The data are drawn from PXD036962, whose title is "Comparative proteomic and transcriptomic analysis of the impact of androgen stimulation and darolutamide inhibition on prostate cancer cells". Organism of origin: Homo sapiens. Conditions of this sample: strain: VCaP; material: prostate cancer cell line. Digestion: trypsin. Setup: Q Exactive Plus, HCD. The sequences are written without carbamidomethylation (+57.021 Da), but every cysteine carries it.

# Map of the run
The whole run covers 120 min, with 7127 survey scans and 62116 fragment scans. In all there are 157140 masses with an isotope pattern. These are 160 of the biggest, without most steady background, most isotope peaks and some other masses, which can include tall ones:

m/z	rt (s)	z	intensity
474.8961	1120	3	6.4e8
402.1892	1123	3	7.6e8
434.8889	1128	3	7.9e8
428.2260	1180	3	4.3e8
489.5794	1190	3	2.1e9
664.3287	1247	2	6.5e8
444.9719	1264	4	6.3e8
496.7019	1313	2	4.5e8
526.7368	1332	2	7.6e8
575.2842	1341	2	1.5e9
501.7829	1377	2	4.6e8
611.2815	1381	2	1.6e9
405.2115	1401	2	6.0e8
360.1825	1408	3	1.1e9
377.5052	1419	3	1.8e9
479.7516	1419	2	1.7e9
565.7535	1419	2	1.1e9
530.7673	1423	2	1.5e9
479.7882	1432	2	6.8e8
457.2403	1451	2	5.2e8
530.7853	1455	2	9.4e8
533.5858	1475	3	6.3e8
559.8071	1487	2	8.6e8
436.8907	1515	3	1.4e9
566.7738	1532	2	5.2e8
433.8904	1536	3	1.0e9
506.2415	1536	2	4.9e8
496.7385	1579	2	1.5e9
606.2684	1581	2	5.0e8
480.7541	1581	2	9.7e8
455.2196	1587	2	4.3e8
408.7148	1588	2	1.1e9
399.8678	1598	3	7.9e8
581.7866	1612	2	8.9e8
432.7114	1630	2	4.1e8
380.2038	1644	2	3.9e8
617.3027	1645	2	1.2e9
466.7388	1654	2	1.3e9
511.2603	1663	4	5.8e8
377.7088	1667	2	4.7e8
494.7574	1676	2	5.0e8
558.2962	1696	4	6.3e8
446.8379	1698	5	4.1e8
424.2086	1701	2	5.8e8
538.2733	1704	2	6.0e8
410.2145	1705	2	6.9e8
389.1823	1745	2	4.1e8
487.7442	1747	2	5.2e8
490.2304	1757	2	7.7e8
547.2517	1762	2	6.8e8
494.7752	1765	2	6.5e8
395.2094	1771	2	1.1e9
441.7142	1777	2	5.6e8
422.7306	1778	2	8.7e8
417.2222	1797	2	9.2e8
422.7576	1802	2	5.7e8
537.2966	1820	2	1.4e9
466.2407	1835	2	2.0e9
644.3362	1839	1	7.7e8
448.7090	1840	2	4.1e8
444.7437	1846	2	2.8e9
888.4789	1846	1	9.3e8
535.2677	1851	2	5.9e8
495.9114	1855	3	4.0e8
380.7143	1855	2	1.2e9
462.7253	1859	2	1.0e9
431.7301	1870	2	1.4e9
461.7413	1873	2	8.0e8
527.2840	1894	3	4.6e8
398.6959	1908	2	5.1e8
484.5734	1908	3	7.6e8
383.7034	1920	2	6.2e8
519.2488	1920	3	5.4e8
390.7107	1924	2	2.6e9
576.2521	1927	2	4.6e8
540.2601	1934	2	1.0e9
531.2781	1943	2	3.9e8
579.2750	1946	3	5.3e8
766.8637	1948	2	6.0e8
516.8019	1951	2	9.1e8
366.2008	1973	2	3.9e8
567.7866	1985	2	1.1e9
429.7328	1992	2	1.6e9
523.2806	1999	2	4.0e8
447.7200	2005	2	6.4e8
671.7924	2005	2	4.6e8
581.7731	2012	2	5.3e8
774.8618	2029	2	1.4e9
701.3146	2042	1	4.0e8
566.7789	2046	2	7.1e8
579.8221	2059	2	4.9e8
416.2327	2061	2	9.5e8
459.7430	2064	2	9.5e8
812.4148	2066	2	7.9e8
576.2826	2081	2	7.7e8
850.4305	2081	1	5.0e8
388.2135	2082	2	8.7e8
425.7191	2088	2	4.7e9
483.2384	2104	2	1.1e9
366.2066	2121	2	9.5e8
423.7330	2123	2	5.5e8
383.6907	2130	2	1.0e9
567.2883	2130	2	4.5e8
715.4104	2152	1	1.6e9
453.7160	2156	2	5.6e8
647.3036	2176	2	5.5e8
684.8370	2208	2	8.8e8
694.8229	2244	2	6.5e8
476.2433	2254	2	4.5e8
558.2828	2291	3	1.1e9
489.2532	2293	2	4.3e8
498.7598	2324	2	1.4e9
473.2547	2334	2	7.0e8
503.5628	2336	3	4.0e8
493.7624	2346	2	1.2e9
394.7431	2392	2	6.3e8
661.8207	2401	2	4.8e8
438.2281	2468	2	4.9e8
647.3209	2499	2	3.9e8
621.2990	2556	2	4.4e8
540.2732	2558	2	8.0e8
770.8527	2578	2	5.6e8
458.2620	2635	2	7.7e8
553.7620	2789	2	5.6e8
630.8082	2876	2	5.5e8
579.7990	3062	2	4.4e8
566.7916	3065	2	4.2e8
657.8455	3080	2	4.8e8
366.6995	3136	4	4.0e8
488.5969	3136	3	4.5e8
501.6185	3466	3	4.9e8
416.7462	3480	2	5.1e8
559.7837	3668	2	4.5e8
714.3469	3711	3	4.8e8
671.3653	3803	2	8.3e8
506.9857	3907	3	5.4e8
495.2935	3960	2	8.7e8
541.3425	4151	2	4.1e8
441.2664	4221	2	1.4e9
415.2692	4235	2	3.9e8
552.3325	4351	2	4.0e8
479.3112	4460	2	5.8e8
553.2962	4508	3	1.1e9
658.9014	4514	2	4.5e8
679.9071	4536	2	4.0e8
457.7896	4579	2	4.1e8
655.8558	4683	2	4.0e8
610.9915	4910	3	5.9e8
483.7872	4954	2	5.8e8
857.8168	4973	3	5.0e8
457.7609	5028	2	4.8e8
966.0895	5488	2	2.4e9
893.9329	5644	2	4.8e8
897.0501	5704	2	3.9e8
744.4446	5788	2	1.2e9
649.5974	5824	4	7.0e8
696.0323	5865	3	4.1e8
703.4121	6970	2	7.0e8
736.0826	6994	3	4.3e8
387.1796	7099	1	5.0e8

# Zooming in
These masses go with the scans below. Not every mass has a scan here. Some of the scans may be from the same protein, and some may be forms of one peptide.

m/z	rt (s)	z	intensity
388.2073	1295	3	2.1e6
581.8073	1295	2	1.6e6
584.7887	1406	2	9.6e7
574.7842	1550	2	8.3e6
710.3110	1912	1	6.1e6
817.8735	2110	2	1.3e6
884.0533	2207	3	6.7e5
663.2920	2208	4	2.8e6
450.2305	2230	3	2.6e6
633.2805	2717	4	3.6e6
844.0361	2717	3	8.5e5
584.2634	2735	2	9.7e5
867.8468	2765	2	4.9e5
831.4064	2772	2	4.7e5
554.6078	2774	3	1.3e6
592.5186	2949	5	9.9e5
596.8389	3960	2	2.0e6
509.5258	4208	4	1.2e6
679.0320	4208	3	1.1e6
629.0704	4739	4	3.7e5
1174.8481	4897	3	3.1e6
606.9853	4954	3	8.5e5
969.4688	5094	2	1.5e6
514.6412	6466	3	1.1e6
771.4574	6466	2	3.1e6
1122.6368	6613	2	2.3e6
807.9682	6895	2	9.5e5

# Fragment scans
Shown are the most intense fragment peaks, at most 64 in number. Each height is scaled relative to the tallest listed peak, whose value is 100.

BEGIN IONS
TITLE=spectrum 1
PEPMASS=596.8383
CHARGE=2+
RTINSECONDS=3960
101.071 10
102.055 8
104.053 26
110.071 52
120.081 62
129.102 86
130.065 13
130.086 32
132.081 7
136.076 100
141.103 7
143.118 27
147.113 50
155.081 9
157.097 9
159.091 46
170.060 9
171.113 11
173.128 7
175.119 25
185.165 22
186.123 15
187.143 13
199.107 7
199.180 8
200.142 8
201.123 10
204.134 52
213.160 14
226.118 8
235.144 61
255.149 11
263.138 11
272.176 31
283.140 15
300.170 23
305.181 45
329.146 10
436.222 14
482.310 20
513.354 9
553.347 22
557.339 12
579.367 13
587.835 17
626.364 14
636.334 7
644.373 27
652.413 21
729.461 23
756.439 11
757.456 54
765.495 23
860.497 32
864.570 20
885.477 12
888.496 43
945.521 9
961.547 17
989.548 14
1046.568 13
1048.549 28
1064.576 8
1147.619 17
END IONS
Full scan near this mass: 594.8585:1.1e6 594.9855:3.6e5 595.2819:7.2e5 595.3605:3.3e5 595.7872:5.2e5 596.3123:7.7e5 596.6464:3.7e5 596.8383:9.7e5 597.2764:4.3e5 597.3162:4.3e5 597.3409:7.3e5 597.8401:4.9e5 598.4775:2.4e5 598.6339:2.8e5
Putative peptide: RSSLLSLMTGK
Confidence: very high, 99%
From: Rab11 family-interacting protein 1 (RAB11FIP1, Q6WKZ4)
Ion assignments: 129.102 (y1-H2O) | 757.456 (b7) | 204.134 (y2) | 147.113 (y1) | 305.181 (y3) | 888.496 (b8) | 860.497 (a8) | 130.086 (y1-NH3) | 644.373 (b6) | 104.053 (immonium M) | 729.461 (a7) | 587.835 (prec-H2O++) | 961.547 (a9) | 186.123 (y2-H2O) | 989.548 (b9) | 626.364 (b6-H2O) | 436.222 (y4) | 1046.568 (b10) | 557.339 (b5) | 636.334 (y6)

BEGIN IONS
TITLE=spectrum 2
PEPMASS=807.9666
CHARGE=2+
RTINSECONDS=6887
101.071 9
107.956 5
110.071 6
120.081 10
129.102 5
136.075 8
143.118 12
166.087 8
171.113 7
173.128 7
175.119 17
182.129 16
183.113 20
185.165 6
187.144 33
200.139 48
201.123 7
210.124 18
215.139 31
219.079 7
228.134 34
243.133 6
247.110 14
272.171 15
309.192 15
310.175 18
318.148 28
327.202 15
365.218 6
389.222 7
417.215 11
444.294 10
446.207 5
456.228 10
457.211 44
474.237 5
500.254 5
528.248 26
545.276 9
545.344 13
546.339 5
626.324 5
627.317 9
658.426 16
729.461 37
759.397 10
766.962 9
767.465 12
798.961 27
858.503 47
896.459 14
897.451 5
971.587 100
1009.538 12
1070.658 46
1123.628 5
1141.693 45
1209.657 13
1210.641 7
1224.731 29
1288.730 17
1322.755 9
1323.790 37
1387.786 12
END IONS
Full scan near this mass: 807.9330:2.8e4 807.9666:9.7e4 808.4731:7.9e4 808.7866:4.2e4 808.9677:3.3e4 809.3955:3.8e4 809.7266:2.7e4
Putative peptide: QVVM[+15.9949]AVLEALTGVLR
Confidence: very high, 99%
From: Importin-4 (IPO4, Q8TEX9)
Ion assignments: 971.587 (y9) | 200.139 (a2) | 858.503 (y8) | 1070.658 (y10) | 1141.693 (y11) | 457.211 (b4-NH3) | 1323.790 (y13-CH4SO) | 729.461 (y7) | 228.134 (b2) | 187.144 (internal-LT-CO) | 215.139 (internal-LT) | 1224.731 (y12-CH4SO) | 318.148 (internal-VM[+15.9949]A) | 798.961 (prec-H2O++) | 528.248 (b5-NH3) | 210.124 (b2-H2O) | 310.175 (b3-NH3) | 175.119 (y1) | 1288.730 (y12) | 658.426 (y6) | 327.202 (b3) | 309.192 (b3-H2O) | 247.110 (internal-VM[+15.9949]) | 545.344 (y5) | 1387.786 (y13) | 143.118 (internal-AV-CO) | 417.215 (internal-VVM[+15.9949]A) | 444.294 (y4) | 456.228 (b4-H2O) | 101.071 (a1) | 627.317 (b6-NH3) | 545.276 (b5) | 219.079 (internal-M[+15.9949]A) | 171.113 (internal-AV) | 1210.641 (b12-H2O) | 243.133 (internal-LE) | 474.237 (b4)

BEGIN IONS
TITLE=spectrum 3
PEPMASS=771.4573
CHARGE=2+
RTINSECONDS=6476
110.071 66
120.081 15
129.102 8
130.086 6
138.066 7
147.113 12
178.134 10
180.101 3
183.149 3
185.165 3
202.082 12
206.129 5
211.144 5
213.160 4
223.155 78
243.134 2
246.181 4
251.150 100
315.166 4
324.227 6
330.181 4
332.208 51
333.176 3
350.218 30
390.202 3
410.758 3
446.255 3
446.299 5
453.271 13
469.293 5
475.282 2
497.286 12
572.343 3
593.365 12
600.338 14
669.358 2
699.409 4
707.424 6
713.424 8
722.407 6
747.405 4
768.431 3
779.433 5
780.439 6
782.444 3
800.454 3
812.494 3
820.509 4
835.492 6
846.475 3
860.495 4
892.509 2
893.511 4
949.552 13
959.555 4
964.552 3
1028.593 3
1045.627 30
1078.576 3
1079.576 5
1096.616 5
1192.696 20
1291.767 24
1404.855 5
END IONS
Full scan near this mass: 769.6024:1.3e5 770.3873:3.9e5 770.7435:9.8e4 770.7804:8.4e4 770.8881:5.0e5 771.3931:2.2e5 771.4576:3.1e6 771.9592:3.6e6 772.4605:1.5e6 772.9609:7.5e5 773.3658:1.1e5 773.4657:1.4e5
Putative peptide: HLVFPLLEFLSVK
Confidence: very high, 99%
From: Eukaryotic translation initiation factor 3 subunit E (EIF3E, P60228)
Ion assignments: 251.150 (b2) | 223.155 (a2) | 110.071 (immonium H) | 332.208 (b3-H2O) | 1045.627 (y9) | 350.218 (b3) | 1291.767 (y11) | 1192.696 (y10) | 120.081 (immonium F) | 600.338 (internal-PLLEF) | 949.552 (b8) | 453.271 (internal-PLLE) | 147.113 (y1) | 593.365 (y5) | 497.286 (b4) | 713.424 (internal-PLLEFL) | 129.102 (y1-H2O) | 722.407 (y6) | 130.086 (y1-NH3) | 707.424 (b6) | 835.492 (y7) | 324.227 (internal-PLL) | 469.293 (a4) | 211.144 (internal-PL) | 1404.855 (y12) | 446.299 (y4) | 1096.616 (b9) | 820.509 (b7) | 246.181 (y2) | 213.160 (internal-LV) | 390.202 (internal-LEF) | 410.758 (b7++) | 183.149 (internal-PL-CO) | 1028.593 (y9-NH3) | 185.165 (internal-LV-CO) | 475.282 (b8++) | 243.134 (internal-LE)

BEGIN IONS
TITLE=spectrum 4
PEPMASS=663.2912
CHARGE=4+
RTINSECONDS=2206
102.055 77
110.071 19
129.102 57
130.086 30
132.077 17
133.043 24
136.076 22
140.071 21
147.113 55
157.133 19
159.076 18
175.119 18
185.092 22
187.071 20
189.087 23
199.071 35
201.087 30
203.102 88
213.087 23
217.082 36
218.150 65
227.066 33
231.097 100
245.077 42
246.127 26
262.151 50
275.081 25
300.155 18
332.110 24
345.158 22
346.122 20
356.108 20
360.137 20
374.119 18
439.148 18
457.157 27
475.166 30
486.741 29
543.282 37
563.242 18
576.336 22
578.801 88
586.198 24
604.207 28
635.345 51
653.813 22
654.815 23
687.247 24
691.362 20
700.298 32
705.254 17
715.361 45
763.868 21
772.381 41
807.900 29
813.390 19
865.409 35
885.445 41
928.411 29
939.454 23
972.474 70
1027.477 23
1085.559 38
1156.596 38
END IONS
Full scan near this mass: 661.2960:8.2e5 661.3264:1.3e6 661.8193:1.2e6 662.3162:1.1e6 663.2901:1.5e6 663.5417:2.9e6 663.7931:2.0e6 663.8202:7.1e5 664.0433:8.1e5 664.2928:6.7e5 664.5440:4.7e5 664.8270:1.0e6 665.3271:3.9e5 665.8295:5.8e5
Putative peptide: TEEDETSEDANCLALSGHDKTEAK
Confidence: very high, 99%
From: Poly(A) polymerase alpha (PAPOLA, P51003)
Ion assignments: 231.097 (b2) | 203.102 (a2) | 578.801 (y11++) | 102.055 (immonium E) | 972.474 (y9) | 218.150 (y2) | 129.102 (y1-H2O) | 147.113 (y1) | 635.345 (y12++) | 715.361 (y13++) | 245.077 (internal-ED) | 885.445 (y8) | 772.381 (y14++) | 1156.596 (y11) | 1085.559 (y10) | 543.282 (y10++) | 217.082 (internal-SE) | 199.071 (internal-SE-H2O) | 865.409 (y16++) | 227.066 (internal-ED-H2O) | 475.166 (b4) | 130.086 (y1-NH3) | 201.087 (internal-EA) | 486.741 (y9++) | 807.900 (y15++) | 604.207 (b5) | 457.157 (b4-H2O) | 275.081 (internal-NC) | 332.110 (internal-SED) | 133.043 (immonium C(cam)) | 586.198 (b5-H2O) | 687.247 (b6-H2O) | 189.087 (internal-TS) | 213.087 (b2-H2O) | 345.158 (internal-CLA) | 576.336 (y5) | 763.868 (y14-NH3++) | 360.137 (b3) | 346.122 (internal-DET) | 356.108 (internal-EED-H2O) | 691.362 (y6) | 187.071 (internal-DA) | 110.071 (immonium H) | 159.076 (internal-DA-CO) | 374.119 (internal-EED) | 705.254 (b6)

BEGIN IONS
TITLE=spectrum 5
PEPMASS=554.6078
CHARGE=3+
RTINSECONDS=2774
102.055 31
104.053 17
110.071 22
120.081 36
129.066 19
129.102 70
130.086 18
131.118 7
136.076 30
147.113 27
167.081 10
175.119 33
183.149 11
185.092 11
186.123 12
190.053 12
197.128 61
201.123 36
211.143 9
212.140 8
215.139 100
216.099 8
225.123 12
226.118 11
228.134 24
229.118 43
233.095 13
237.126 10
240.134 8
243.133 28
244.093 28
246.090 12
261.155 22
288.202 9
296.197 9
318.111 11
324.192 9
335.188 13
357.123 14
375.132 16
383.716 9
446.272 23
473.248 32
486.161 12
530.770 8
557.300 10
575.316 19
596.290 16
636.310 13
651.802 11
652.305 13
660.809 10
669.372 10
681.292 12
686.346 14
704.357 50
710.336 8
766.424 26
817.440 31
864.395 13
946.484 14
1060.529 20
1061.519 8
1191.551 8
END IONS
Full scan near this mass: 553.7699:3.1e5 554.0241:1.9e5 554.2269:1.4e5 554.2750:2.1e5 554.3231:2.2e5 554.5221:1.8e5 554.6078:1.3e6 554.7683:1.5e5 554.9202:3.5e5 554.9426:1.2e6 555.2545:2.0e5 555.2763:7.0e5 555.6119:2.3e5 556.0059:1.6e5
Putative peptide: EIVEMNEIEEGKNK
Confidence: very high, 99%
From: STE20-like serine/threonine-protein kinase (SLK, Q9H2G2)
Ion assignments: 215.139 (a2) | 129.102 (y1-H2O) | 704.357 (y6) | 229.118 (internal-VE) | 201.123 (internal-VE-CO) | 102.055 (a1) | 817.440 (y7) | 243.133 (b2) | 244.093 (internal-NE) | 147.113 (y1) | 446.272 (y4) | 261.155 (y2) | 1060.529 (y9) | 575.316 (y5) | 130.086 (y1-NH3) | 104.053 (immonium M) | 375.132 (internal-EMN) | 596.290 (y10++) | 357.123 (internal-EMN-H2O) | 946.484 (y8) | 686.346 (y6-H2O) | 652.305 (y11-H2O++ isotope) | 186.123 (internal-GK) | 225.123 (b2-H2O) | 246.090 (internal-MN) | 651.802 (y11-H2O++) | 557.300 (y5-H2O) | 660.809 (y11++) | 324.192 (b3-H2O) | 530.770 (y9++) | 216.099 (internal-NE-CO) | 710.336 (y12++)

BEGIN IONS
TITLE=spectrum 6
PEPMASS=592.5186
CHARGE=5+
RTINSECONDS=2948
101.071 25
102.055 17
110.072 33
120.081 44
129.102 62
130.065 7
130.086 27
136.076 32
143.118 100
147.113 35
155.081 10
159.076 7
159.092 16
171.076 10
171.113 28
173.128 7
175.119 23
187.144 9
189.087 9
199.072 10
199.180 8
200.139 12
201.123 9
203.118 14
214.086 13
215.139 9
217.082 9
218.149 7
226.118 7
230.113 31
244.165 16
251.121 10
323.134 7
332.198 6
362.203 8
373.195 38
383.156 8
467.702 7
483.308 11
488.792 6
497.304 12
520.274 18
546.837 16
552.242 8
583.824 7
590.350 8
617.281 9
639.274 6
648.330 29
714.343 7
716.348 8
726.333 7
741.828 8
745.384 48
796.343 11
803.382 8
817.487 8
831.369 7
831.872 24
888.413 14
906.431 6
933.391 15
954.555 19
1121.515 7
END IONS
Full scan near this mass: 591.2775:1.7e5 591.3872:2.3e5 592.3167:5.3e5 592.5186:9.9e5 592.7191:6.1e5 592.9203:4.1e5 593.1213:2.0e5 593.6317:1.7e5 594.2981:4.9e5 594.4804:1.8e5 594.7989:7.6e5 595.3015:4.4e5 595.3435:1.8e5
Putative peptide: RKPLLQAWVSPSETHPVSAQPGAGTGSAK as its M+1 isotope
Confidence: high, 90%
From: Rab11 family-interacting protein 1 (RAB11FIP1, Q6WKZ4)
Ion assignments: 129.102 (y1-H2O) | 745.384 (y9) | 373.195 (y9++) | 147.113 (y1) | 110.072 (immonium H) | 230.113 (internal-AGT) | 648.330 (y8) | 130.086 (y1-NH3) | 101.071 (immonium Q) | 520.274 (y6) | 102.055 (immonium E) | 546.837 (b9++) | 159.092 (immonium W) | 497.304 (b8++) | 200.139 (y2-H2O) | 201.123 (y2-NH3) | 552.242 (internal-PSETH) | 590.350 (b10++) | 362.203 (y4) | 226.118 (internal-PGA) | 218.149 (y2) | 488.792 (b8-NH3++)

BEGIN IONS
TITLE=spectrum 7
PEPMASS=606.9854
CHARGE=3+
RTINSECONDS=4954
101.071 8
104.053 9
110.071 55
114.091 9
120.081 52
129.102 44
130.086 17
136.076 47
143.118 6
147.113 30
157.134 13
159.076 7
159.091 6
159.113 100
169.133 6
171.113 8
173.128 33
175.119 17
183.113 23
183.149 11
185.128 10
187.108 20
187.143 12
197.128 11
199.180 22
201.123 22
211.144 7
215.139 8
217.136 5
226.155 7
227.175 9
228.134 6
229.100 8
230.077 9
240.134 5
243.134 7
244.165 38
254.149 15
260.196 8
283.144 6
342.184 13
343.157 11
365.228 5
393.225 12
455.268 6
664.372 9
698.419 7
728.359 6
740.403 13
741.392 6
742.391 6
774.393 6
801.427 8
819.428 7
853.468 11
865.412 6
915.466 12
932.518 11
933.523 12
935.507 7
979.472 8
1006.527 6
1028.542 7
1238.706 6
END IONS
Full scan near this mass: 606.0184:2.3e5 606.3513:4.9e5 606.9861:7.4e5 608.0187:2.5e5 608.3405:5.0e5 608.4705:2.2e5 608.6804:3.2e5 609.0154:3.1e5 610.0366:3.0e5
Putative peptide: LSALDNLLNHSSM[+15.9949]FLK
Confidence: high, 90%
From: Hypoxia up-regulated protein 1 (HYOU1, Q9Y4L1)
Ion assignments: 110.071 (immonium H) | 120.081 (immonium F) | 129.102 (y1-H2O) | 244.165 (a3) | 173.128 (a2) | 147.113 (y1) | 183.113 (b2-H2O) | 201.123 (b2) | 130.086 (y1-NH3) | 254.149 (b3-H2O) | 915.466 (y8-CH4SO) | 104.053 (immonium M) | 260.196 (y2) | 979.472 (y8) | 801.427 (y7-CH4SO) | 728.359 (y6) | 865.412 (y7) | 742.391 (y13-CH4SO++) | 774.393 (y13++)

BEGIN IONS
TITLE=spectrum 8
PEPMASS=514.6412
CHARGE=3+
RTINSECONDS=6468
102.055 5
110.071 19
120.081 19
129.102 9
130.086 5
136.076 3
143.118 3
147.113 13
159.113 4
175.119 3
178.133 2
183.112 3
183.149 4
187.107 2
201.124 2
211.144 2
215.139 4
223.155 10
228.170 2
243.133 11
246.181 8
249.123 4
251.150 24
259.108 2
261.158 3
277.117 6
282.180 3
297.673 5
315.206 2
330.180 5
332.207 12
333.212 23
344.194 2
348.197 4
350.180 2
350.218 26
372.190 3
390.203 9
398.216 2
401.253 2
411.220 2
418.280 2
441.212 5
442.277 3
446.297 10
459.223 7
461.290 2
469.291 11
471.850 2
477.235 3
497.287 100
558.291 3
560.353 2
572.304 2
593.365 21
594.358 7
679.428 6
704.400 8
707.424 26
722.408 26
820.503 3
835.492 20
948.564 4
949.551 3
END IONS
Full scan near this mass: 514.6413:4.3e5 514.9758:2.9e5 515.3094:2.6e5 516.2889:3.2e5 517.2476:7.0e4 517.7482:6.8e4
Same neutral mass as scan 3, at another charge and at about the same time. Recurring here: that scan's b7, b8, y1, y2, y4, y5, y6 and y7.
Putative peptide: HLVFPLLEFLSVK
Confidence: very high, 99%
From: Eukaryotic translation initiation factor 3 subunit E (EIF3E, P60228)
Ion assignments: 497.287 (b4) | 350.218 (b3) | 707.424 (b6) | 722.408 (y6) | 251.150 (b2) | 333.212 (y3) | 593.365 (y5) | 835.492 (y7) | 110.071 (immonium H) | 120.081 (immonium F) | 147.113 (y1) | 332.207 (b3-H2O) | 469.291 (a4) | 243.133 (internal-LE) | 223.155 (a2) | 446.297 (y4) | 129.102 (y1-H2O) | 390.203 (internal-LEF) | 246.181 (y2) | 704.400 (y6-H2O) | 679.428 (a6) | 277.117 (internal-EF) | 130.086 (y1-NH3) | 297.673 (b5++) | 102.055 (immonium E) | 249.123 (internal-EF-CO) | 159.113 (internal-SV-CO) | 215.139 (y4-NH3++) | 183.149 (internal-PL-CO) | 261.158 (internal-FL) | 477.235 (internal-EFLS) | 372.190 (internal-LEF-H2O) | 820.503 (b7) | 183.112 (internal-LS-H2O) | 949.551 (b8) | 211.144 (internal-PL) | 259.108 (internal-EF-H2O) | 201.124 (internal-LS) | 228.170 (y2-H2O) | 344.194 (internal-VFP) | 187.107 (internal-SV)

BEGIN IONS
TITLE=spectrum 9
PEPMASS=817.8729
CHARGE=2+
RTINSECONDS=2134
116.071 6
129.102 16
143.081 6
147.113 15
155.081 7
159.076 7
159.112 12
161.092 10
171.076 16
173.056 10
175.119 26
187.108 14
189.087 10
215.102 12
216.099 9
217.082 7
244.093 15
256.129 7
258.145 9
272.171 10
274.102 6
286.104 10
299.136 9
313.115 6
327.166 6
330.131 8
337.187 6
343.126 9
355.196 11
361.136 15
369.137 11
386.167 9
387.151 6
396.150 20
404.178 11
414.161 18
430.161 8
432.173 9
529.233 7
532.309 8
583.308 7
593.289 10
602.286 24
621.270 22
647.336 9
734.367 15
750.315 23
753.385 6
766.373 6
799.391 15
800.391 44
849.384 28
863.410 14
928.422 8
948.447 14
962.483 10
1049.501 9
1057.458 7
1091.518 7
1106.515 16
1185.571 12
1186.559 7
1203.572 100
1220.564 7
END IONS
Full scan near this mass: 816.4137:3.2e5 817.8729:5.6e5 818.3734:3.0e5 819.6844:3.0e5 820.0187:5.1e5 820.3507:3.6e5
Putative peptide: STN[+0.9840]GAPGTVVESEEEK
Confidence: very high, 98%
From: Zinc finger protein 385B (ZNF385B, Q569K4)
Ion assignments: 1203.572 (y11) | 849.384 (y7) | 602.286 (y11++) | 750.315 (y6) | 621.270 (y5) | 414.161 (b5-H2O) | 171.076 (b2-H2O) | 129.102 (y1-H2O) | 1106.515 (y10) | 147.113 (y1) | 361.136 (b4) | 244.093 (internal-N[+0.9840]GA) | 948.447 (y8) | 1185.571 (y11-H2O) | 404.178 (a5) | 355.196 (internal-PGTV) | 189.087 (b2) | 173.056 (internal-N[+0.9840]G) | 593.289 (y11-H2O++) | 286.104 (b3-H2O) | 161.092 (a2) | 343.126 (b4-H2O) | 1049.501 (y9) | 432.173 (b5) | 258.145 (y2-H2O) | 159.076 (internal-GT) | 583.308 (internal-PGTVVE) | 1186.559 (y11-NH3) | 155.081 (internal-PG) | 256.129 (internal-PGT) | 217.082 (internal-TN[+0.9840]) | 274.102 (internal-TN[+0.9840]G) | 327.166 (internal-APGT)

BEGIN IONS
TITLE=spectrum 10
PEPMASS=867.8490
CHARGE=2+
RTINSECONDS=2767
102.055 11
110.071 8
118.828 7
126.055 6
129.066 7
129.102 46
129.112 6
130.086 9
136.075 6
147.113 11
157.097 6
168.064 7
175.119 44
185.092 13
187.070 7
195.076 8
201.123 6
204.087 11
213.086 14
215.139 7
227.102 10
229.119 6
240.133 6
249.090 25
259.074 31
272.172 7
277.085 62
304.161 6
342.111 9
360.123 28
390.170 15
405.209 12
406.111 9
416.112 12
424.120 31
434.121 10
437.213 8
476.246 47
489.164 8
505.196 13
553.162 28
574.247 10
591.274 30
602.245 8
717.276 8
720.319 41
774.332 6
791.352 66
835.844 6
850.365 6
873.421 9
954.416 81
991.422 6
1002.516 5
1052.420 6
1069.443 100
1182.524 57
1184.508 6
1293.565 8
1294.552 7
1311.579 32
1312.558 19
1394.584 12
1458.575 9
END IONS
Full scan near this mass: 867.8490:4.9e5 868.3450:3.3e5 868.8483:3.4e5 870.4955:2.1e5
Putative peptide: M[+15.9949]EM[+15.9949]ELDYAEDATER
Confidence: very high, 99%
From: G patch domain-containing protein 8 (GPATCH8, Q9UKJ3)
Ion assignments: 1069.443 (y9) | 954.416 (y8) | 791.352 (y7) | 277.085 (b2) | 1182.524 (y10) | 476.246 (y4) | 175.119 (y1) | 720.319 (y6) | 1311.579 (y11) | 259.074 (b2-H2O) | 424.120 (b3) | 591.274 (y5) | 360.123 (b3-CH4SO) | 553.162 (b4) | 249.090 (a2) | 390.170 (internal-M[+15.9949]EL) | 213.086 (b2-CH4SO) | 505.196 (internal-M[+15.9949]ELD) | 405.209 (y3) | 102.055 (immonium E) | 574.247 (y5-NH3) | 406.111 (b3-H2O) | 1293.565 (y11-H2O) | 602.245 (b5-CH4SO) | 717.276 (b6-CH4SO) | 489.164 (b4-CH4SO) | 1294.552 (y11-NH3) | 187.070 (internal-DA) | 201.123 (internal-LD-CO) | 1052.420 (y9-NH3) | 304.161 (y2) | 774.332 (y7-NH3) | 229.119 (internal-LD) | 129.112 (immonium R) | 835.844 (prec-CH4SO++) | 136.075 (immonium Y)

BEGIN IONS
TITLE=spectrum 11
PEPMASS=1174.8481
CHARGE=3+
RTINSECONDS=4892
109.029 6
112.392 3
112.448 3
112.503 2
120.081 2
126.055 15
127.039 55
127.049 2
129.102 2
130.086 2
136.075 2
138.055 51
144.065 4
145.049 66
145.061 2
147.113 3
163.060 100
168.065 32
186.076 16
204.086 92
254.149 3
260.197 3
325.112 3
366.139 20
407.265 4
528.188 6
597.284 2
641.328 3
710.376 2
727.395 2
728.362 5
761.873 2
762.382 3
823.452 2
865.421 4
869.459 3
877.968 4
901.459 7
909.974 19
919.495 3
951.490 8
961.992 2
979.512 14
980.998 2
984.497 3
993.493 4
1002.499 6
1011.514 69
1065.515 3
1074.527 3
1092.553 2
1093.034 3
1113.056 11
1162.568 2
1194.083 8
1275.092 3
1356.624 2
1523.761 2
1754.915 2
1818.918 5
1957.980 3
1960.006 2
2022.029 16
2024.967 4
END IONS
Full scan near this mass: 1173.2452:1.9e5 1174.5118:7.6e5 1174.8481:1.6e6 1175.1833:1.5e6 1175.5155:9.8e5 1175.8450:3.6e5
Putative peptide: LSALDNLLN[+1702.5813]HSSM[+15.9949]FLK as its M+1 isotope
Confidence: high, 90%
From: Hypoxia up-regulated protein 1 (HYOU1, Q9Y4L1)
Ion assignments: 204.086 (HexNAc) | 1011.514 (Y1++) | 138.055 (HexNAc fragment) | 168.065 (HexNAc-2H2O) | 366.139 (HexHexNAc) | 909.974 (Y0++) | 186.076 (HexNAc-H2O) | 2022.029 (Y1) | 1113.056 (Y2++) | 1194.083 (Y3++) | 528.188 (Hex2HexNAc) | 1818.918 (Y0) | 728.362 (y6) | 865.421 (y7) | 407.265 (y3) | 144.065 (HexNAc fragment) | 260.197 (y2) | 1275.092 (Y4++) | 254.149 (b3-H2O) | 1074.527 (y9-H2O) | 147.113 (y1) | 641.328 (y5) | 710.376 (b7-NH3) | 129.102 (y1-H2O) | 597.284 (b6-NH3) | 130.086 (y1-NH3) | 120.081 (immonium F) | 1092.553 (y9) | 727.395 (b7) | 823.452 (b8-NH3)

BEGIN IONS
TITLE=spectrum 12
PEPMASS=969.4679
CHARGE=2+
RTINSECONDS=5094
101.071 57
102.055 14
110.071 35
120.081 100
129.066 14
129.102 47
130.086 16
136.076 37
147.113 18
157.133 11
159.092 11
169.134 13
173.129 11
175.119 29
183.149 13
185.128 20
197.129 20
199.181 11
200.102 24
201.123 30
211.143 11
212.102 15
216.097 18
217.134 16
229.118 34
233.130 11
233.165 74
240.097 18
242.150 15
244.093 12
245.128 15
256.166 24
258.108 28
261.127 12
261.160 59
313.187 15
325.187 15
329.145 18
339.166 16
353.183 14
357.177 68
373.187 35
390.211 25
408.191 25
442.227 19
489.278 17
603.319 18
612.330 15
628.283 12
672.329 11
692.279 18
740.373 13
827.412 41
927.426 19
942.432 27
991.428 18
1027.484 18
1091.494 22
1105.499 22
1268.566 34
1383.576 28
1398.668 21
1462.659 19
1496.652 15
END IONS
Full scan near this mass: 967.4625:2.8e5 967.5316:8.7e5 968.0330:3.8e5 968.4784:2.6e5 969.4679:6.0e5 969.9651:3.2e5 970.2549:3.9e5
Putative peptide: FIM[+15.9949]LYQVTEVYEQMK
Confidence: high, 85%
Lower-ranked matches: other [very low, 15%]
From: Inactive ubiquitin thioesterase OTULINL (OTULINL, Q9NUU6)
Ion assignments: 120.081 (immonium F) | 233.165 (a2) | 261.160 (b2) | 101.071 (immonium Q) | 129.102 (y1-H2O) | 136.076 (immonium Y) | 408.191 (b3) | 1027.484 (y8) | 147.113 (y1) | 130.086 (y1-NH3) | 102.055 (immonium E) | 261.127 (y2-NH3)

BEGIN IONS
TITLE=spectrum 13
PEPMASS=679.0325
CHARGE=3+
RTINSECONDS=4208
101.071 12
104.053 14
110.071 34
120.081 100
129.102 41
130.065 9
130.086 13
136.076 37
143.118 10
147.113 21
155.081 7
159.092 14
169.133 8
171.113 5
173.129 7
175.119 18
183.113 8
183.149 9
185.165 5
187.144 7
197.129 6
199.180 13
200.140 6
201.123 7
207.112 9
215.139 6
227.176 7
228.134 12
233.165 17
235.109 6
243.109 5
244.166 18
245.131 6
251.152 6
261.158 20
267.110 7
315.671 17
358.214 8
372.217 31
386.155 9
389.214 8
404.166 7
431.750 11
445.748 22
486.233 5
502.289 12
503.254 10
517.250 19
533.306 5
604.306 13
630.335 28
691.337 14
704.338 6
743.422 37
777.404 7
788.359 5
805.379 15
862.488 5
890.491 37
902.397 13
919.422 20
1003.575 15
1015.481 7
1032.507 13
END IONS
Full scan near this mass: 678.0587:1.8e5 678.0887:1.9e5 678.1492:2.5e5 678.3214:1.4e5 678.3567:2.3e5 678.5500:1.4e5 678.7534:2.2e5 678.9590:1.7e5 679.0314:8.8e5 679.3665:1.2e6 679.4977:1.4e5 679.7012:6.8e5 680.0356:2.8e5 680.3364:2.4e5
Putative peptide: HEHILLFLLNNSTNQNK
Confidence: very high, 99%
From: Tudor domain-containing protein 1 (TDRD1, Q9BXT4)
Ion assignments: 120.081 (immonium F) | 129.102 (y1-H2O) | 890.491 (b7) | 743.422 (b6) | 110.071 (immonium H) | 372.217 (b6++) | 630.335 (b5) | 445.748 (b7++) | 147.113 (y1) | 261.158 (y2) | 919.422 (y8) | 517.250 (b4) | 315.671 (b5++) | 1003.575 (b8) | 805.379 (y7) | 691.337 (y6) | 199.180 (internal-IL-CO) | 604.306 (y5) | 1032.507 (y9) | 902.397 (y8-NH3) | 130.086 (y1-NH3) | 101.071 (immonium Q) | 228.134 (internal-LN) | 502.289 (b8++) | 503.254 (y4) | 386.155 (b3-H2O) | 389.214 (y3) | 1015.481 (y9-NH3) | 267.110 (b2) | 404.166 (b3) | 227.176 (internal-IL) | 200.140 (internal-LN-CO) | 251.152 (internal-HI) | 788.359 (y7-NH3) | 862.488 (a7) | 486.233 (y4-NH3) | 243.109 (internal-NQ)

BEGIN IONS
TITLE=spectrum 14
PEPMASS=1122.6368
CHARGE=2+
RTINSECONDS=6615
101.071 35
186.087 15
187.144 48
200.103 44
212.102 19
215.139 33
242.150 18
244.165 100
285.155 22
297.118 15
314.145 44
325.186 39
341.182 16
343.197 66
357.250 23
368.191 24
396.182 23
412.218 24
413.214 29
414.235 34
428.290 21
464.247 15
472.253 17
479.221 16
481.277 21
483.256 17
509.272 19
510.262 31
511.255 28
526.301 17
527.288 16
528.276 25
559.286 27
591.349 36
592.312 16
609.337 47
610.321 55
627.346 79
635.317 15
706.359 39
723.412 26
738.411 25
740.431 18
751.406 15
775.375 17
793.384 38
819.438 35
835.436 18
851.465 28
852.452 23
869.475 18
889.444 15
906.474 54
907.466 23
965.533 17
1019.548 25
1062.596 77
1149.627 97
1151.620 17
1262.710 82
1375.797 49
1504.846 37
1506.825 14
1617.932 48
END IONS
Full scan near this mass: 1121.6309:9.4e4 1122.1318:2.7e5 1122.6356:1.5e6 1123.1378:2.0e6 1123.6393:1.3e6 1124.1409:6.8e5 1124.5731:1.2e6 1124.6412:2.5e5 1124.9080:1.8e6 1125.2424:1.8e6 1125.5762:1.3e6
Putative peptide: TIQANVLEIISPNLFYALPK
Confidence: very high, 99%
From: Tudor domain-containing protein 1 (TDRD1, Q9BXT4)
Ion assignments: 244.165 (y2) | 1149.627 (y10) | 1262.710 (y11) | 627.346 (b6) | 1062.596 (y9) | 343.197 (b3) | 610.321 (b6-NH3) | 1375.797 (y12) | 1617.932 (y14) | 187.144 (a2) | 609.337 (b6-H2O) | 314.145 (internal-QAN) | 200.103 (internal-QA) | 325.186 (b3-H2O) | 706.359 (internal-PNLFYA) | 1504.846 (y13) | 591.349 (y5) | 101.071 (immonium Q) | 414.235 (b4) | 215.139 (b2) | 510.262 (b5-H2O) | 413.214 (internal-QANV) | 851.465 (b8-H2O) | 511.255 (b5-NH3) | 723.412 (b7-NH3) | 528.276 (b5) | 738.411 (y6) | 412.218 (internal-ISPN) | 852.452 (b8-NH3) | 357.250 (y3) | 285.155 (internal-ANV) | 428.290 (y4) | 212.102 (internal-PN) | 869.475 (b8) | 242.150 (internal-IQ) | 740.431 (b7) | 965.533 (y8) | 472.253 (internal-PNLF) | 186.087 (internal-AN) | 635.317 (internal-PNLFY)

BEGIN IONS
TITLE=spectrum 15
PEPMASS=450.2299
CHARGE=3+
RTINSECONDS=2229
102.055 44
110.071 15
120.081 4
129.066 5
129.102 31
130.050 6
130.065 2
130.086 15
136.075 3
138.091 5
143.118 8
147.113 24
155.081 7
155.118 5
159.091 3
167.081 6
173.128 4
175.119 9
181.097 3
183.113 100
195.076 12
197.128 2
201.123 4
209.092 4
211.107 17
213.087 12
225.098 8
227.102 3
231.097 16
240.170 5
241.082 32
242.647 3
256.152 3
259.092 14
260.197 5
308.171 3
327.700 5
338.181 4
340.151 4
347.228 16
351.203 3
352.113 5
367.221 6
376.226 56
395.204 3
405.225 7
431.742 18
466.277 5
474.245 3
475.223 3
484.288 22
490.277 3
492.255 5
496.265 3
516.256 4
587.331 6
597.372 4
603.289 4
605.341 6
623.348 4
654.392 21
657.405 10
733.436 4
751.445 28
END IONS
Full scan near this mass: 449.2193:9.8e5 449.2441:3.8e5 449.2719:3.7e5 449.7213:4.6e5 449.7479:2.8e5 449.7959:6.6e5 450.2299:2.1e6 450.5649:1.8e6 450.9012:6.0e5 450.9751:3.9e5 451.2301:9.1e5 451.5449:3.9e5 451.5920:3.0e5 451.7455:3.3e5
Putative peptide: EVEEE[-18.0106]PGIHSLK
Confidence: moderate, 80%
Lower-ranked matches: EVEE[-18.0106]EPGIHSLK [very low, 10%]
From: Hypoxia up-regulated protein 1 (HYOU1, Q9Y4L1)
Ion assignments, assuming the first: 376.226 (y7++) | 102.055 (a1) | 241.082 (internal-EE[-18.0106]) | 129.102 (y1-H2O) | 751.445 (y7) | 147.113 (y1) | 484.288 (y4) | 654.392 (y6) | 431.742 (y8++) | 211.107 (b2-H2O) | 231.097 (internal-EE-CO) | 347.228 (y3) | 130.086 (y1-NH3) | 110.071 (immonium H) | 259.092 (internal-EE) | 213.087 (internal-EE[-18.0106]-CO) | 225.098 (internal-HS) | 155.081 (internal-PG) | 405.225 (internal-PGIH) | 605.341 (internal-PGIHSL) | 367.221 (y7-H2O++) | 466.277 (y4-H2O) | 327.700 (y6++) | 492.255 (internal-PGIHS) | 260.197 (y2) | 338.181 (internal-IHS) | 597.372 (y5) | 209.092 (internal-E[-18.0106]P) | 201.123 (a2) | 733.436 (y7-H2O) | 340.151 (b3-H2O) | 242.647 (y4++) | 496.265 (y9++) | 181.097 (internal-E[-18.0106]P-CO) | 308.171 (internal-GIH) | 395.204 (internal-GIHS)

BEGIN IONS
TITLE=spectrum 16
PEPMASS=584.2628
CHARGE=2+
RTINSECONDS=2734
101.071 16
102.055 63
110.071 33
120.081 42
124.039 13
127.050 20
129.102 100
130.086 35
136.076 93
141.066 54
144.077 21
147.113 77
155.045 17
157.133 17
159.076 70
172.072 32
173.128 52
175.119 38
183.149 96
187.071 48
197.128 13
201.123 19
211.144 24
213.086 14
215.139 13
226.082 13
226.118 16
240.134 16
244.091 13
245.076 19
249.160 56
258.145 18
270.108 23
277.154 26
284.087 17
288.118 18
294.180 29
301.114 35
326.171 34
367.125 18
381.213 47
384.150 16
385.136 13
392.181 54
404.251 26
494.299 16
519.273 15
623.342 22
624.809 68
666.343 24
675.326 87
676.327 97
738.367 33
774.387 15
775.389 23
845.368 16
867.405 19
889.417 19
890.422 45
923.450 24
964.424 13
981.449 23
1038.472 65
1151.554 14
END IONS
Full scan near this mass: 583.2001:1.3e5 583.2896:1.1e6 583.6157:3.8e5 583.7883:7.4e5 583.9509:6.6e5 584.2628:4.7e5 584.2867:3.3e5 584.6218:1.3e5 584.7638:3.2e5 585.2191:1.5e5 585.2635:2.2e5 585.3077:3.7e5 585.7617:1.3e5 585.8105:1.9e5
Putative peptide: GENEDELSFK
Confidence: very high, 99%
From: SH3 domain-containing protein 19 (SH3D19, Q5HYK7)
Ion assignments: 129.102 (y1-H2O) | 147.113 (y1) | 159.076 (a2) | 102.055 (immonium E) | 187.071 (b2) | 381.213 (y3) | 120.081 (immonium F) | 130.086 (y1-NH3) | 301.114 (b3) | 738.367 (y6) | 294.180 (y2) | 277.154 (y2-NH3) | 981.449 (y8) | 623.342 (y5) | 867.405 (y7) | 284.087 (b3-NH3) | 494.299 (y4) | 964.424 (y8-NH3)
Further peaks fit a co-eluting peptide: NGETVPIDEQFDKEK (3+, m/z 583.62): 172.072 (b2) | 404.251 (y3) | 519.273 (y4) | 666.343 (y5) | 923.450 (y7) | 1038.472 (y8) | 1151.554 (y9)

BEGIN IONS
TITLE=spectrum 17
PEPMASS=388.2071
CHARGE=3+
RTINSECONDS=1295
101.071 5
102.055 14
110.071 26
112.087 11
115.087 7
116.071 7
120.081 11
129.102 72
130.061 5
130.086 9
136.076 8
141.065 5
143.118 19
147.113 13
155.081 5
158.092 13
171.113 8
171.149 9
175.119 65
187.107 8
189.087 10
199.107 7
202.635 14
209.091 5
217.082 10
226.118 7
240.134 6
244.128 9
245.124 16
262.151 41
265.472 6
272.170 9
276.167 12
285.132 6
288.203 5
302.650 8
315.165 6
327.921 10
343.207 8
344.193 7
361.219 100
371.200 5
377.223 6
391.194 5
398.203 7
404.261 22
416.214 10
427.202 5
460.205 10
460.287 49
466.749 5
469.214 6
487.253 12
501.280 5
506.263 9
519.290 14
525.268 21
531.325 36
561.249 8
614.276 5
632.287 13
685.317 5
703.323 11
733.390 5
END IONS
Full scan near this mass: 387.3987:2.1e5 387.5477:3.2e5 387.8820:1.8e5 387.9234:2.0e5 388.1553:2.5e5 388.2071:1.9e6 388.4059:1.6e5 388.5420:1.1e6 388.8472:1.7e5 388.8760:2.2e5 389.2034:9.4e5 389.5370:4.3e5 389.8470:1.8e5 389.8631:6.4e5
Putative peptide: SEKDTAAVVSR
Confidence: very high, 99%
From: Rab11 family-interacting protein 1 (RAB11FIP1, Q6WKZ4)
Ion assignments: 361.219 (y3) | 175.119 (y1) | 460.287 (y4) | 262.151 (y2) | 531.325 (y5) | 143.118 (internal-AV-CO) | 245.124 (y2-NH3) | 102.055 (immonium E) | 632.287 (b6) | 158.092 (y1-NH3) | 112.087 (immonium R-NH3) | 703.323 (b7) | 189.087 (a2) | 217.082 (b2) | 416.214 (internal-KDTA) | 460.205 (b4) | 244.128 (internal-KD) | 343.207 (y3-H2O) | 187.107 (internal-VS) | 171.113 (internal-AV) | 561.249 (b5) | 344.193 (y3-NH3) | 614.276 (b6-H2O) | 685.317 (b7-H2O)

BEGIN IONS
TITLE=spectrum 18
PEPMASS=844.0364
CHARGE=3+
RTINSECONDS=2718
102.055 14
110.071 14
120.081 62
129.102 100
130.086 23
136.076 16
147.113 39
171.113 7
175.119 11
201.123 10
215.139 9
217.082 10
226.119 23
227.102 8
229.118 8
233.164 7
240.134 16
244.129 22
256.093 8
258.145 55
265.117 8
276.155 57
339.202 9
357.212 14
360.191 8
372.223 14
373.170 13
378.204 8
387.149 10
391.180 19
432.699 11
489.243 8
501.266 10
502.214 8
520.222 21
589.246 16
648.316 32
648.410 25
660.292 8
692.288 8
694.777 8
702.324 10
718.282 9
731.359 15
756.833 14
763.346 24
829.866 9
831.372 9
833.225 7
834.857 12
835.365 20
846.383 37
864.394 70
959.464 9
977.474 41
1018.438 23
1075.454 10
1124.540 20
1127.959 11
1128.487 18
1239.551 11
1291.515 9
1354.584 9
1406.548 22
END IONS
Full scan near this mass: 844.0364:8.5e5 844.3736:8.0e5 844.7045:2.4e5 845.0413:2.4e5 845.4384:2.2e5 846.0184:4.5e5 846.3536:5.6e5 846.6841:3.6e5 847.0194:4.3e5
Putative peptide: KDLGSTEDGDGTDDFLTDKEDEK
Confidence: very high, 99%
From: Surfeit locus protein 2 (SURF2, Q15527)
Ion assignments: 129.102 (y1-H2O) | 864.394 (y7) | 120.081 (immonium F) | 276.155 (y2) | 258.145 (y2-H2O) | 977.474 (y8) | 147.113 (y1) | 846.383 (b8) | 648.316 (y5) | 763.346 (y6) | 1018.438 (b10) | 130.086 (y1-NH3) | 226.119 (b2-H2O) | 244.129 (b2) | 1406.548 (b14) | 520.222 (y4) | 1124.540 (y9) | 391.180 (y3) | 731.359 (b7) | 357.212 (b3) | 756.833 (y13++) | 102.055 (immonium E) | 373.170 (y3-H2O) | 1127.959 (b21++) | 432.699 (y7++) | 1239.551 (y10) | 501.266 (b5) | 1075.454 (b11) | 217.082 (internal-TD) | 201.123 (internal-DL-CO) | 1291.515 (b13) | 1354.584 (y11) | 959.464 (y8-H2O) | 215.139 (internal-LT) | 339.202 (b3-H2O) | 502.214 (y4-H2O) | 694.777 (b14-H2O++) | 227.102 (b2-NH3) | 489.243 (y8++) | 229.118 (internal-DL) | 171.113 (internal-LG)

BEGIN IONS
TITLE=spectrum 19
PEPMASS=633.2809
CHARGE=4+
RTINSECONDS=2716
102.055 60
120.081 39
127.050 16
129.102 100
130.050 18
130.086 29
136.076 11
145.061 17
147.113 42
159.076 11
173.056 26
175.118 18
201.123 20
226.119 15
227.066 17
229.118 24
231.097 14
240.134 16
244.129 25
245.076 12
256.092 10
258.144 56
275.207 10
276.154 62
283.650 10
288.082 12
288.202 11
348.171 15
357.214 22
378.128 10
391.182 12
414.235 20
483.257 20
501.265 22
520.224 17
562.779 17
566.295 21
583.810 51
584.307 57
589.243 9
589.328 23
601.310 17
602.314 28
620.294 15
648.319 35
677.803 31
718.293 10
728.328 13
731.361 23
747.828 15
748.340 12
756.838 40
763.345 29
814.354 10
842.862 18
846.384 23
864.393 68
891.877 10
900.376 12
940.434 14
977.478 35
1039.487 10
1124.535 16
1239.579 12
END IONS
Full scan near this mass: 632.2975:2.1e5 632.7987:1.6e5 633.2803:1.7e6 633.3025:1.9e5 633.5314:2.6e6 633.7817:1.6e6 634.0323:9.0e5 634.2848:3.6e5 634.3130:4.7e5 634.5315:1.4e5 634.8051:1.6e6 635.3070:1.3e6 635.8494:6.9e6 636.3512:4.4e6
Same neutral mass as scan 18, at another charge and at about the same time. The peaks in common include that scan's y2, y3, y4, y5, y6, y7, y8 and y13++.
Putative peptide: KDLGSTEDGDGTDDFLTDKEDEK
Confidence: very high, 99%
From: Surfeit locus protein 2 (SURF2, Q15527)
Ion assignments: 129.102 (y1-H2O) | 864.393 (y7) | 276.154 (y2) | 102.055 (immonium E) | 584.307 (b6-H2O) | 258.144 (y2-H2O) | 147.113 (y1) | 756.838 (y13++) | 120.081 (immonium F) | 648.319 (y5) | 977.478 (y8) | 677.803 (y11++) | 763.345 (y6) | 130.086 (y1-NH3) | 602.314 (b6) | 173.056 (internal-DG) | 244.129 (b2) | 229.118 (internal-DL) | 731.361 (b7) | 846.384 (b8) | 357.214 (b3) | 501.265 (b5) | 483.257 (b5-H2O) | 414.235 (b4) | 201.123 (internal-DL-CO) | 842.862 (y15++) | 145.061 (internal-GS) | 227.066 (internal-ED-H2O) | 562.779 (y9++) | 520.224 (y4) | 127.050 (internal-GS-H2O) | 620.294 (y10++) | 747.828 (y13-H2O++) | 226.119 (b2-H2O) | 231.097 (internal-TE) | 728.328 (y12++) | 245.076 (internal-ED) | 900.376 (y16++) | 1239.579 (y10) | 288.082 (internal-DGD) | 391.182 (y3) | 159.076 (internal-GT) | 378.128 (internal-DDF) | 814.354 (y14++)

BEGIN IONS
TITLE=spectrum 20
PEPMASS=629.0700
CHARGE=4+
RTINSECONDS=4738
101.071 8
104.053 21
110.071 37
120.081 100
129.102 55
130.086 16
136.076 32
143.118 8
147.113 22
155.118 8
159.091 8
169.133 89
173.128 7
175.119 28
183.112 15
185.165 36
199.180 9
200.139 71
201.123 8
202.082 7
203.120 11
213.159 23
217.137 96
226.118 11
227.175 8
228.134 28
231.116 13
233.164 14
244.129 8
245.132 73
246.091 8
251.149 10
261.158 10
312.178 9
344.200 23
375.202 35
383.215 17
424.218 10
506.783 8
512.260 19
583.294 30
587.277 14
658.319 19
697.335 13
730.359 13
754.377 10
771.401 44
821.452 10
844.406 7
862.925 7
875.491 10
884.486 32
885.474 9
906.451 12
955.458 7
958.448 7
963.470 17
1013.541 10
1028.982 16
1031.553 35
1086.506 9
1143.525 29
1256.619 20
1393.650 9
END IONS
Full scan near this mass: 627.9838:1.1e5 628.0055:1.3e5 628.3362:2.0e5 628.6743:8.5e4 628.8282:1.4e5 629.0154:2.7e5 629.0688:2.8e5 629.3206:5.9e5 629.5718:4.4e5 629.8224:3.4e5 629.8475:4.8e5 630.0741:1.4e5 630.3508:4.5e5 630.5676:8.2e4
Putative peptide: IMVLMNSAFLHLGQNNFAEAHR
Confidence: very high, 99%
From: Trafficking protein particle complex subunit 12 (TRAPPC12, Q8WVT3)
Ion assignments: 120.081 (immonium F) | 217.137 (a2) | 245.132 (b2) | 110.071 (immonium H) | 185.165 (internal-VL-CO) | 583.294 (y5) | 1143.525 (y10) | 175.119 (y1) | 213.159 (internal-VL) | 344.200 (b3) | 104.053 (immonium M) | 1256.619 (y11) | 512.260 (y4) | 963.470 (y17++) | 383.215 (y3) | 1028.982 (y18++) | 233.164 (internal-FL-CO) | 697.335 (y12++) | 231.116 (internal-MV) | 730.359 (y6) | 906.451 (y16++) | 203.120 (internal-MV-CO) | 261.158 (internal-FL) | 251.149 (internal-LH) | 312.178 (y2) | 1086.506 (y9) | 244.129 (y6+++) | 101.071 (immonium Q) | 246.091 (internal-MN) | 862.925 (y15++) | 844.406 (y7) | 958.448 (y8) | 202.082 (internal-NS)
Further peaks fit a co-eluting peptide: NLFILAYNYK (2+, m/z 629.85): 147.113 (y1) | 228.134 (b2) | 375.202 (b3) | 424.218 (y3) | 587.277 (y4) | 658.319 (y5) | 771.401 (y6) | 884.486 (y7) | 1031.553 (y8)

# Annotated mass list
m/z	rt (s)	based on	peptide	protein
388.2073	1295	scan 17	SEKDTAAVVSR	RAB11FIP1
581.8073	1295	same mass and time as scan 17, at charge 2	SEKDTAAVVSR	RAB11FIP1
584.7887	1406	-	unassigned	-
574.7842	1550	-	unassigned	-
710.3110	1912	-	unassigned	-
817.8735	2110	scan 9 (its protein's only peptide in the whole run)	STN[+0.9840]GAPGTVVESEEEK	ZNF385B (rests on one peptide)
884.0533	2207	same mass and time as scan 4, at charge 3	TEEDETSEDANCLALSGHDKTEAK	PAPOLA
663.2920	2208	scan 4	TEEDETSEDANCLALSGHDKTEAK	PAPOLA
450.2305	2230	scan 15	EVEEE[-18.0106]PGIHSLK (site uncertain)	HYOU1
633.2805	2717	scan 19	KDLGSTEDGDGTDDFLTDKEDEK	SURF2
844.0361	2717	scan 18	KDLGSTEDGDGTDDFLTDKEDEK	SURF2
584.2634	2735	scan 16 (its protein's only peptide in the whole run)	GENEDELSFK	SH3D19 (rests on one peptide)
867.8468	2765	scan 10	M[+15.9949]EM[+15.9949]ELDYAEDATER	GPATCH8
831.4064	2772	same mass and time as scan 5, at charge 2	EIVEMNEIEEGKNK	SLK
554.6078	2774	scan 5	EIVEMNEIEEGKNK	SLK
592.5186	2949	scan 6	RKPLLQAWVSPSETHPVSAQPGAGTGSAK as its M+1 isotope	RAB11FIP1
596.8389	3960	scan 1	RSSLLSLMTGK	RAB11FIP1
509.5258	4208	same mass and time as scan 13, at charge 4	HEHILLFLLNNSTNQNK	TDRD1
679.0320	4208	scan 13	HEHILLFLLNNSTNQNK	TDRD1
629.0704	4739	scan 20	IMVLMNSAFLHLGQNNFAEAHR	TRAPPC12
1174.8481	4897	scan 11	LSALDNLLN[+1702.5813]HSSM[+15.9949]FLK as its M+1 isotope	HYOU1
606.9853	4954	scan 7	LSALDNLLNHSSM[+15.9949]FLK	HYOU1
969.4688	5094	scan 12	FIM[+15.9949]LYQVTEVYEQMK	OTULINL
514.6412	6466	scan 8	HLVFPLLEFLSVK	EIF3E
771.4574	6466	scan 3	HLVFPLLEFLSVK	EIF3E
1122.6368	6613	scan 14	TIQANVLEIISPNLFYALPK	TDRD1
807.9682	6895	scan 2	QVVM[+15.9949]AVLEALTGVLR	IPO4

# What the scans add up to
- Scans 1, 6 and 17: 3 peptides of Rab11 family-interacting protein 1 (RAB11FIP1, Q6WKZ4). These scans cover residues 433-443, 487-497 and 1145-1173 of its 1283 residues.
- Scans 7, 11 and 15: 2 peptides of Hypoxia up-regulated protein 1 (HYOU1, Q9Y4L1). These scans cover residues 452-463 and 822-837 of its 999 residues.
- Scans 13 and 14: 2 peptides of Tudor domain-containing protein 1 (TDRD1, Q9BXT4). These scans cover residues 941-960 and 1154-1170 of its 1180 residues.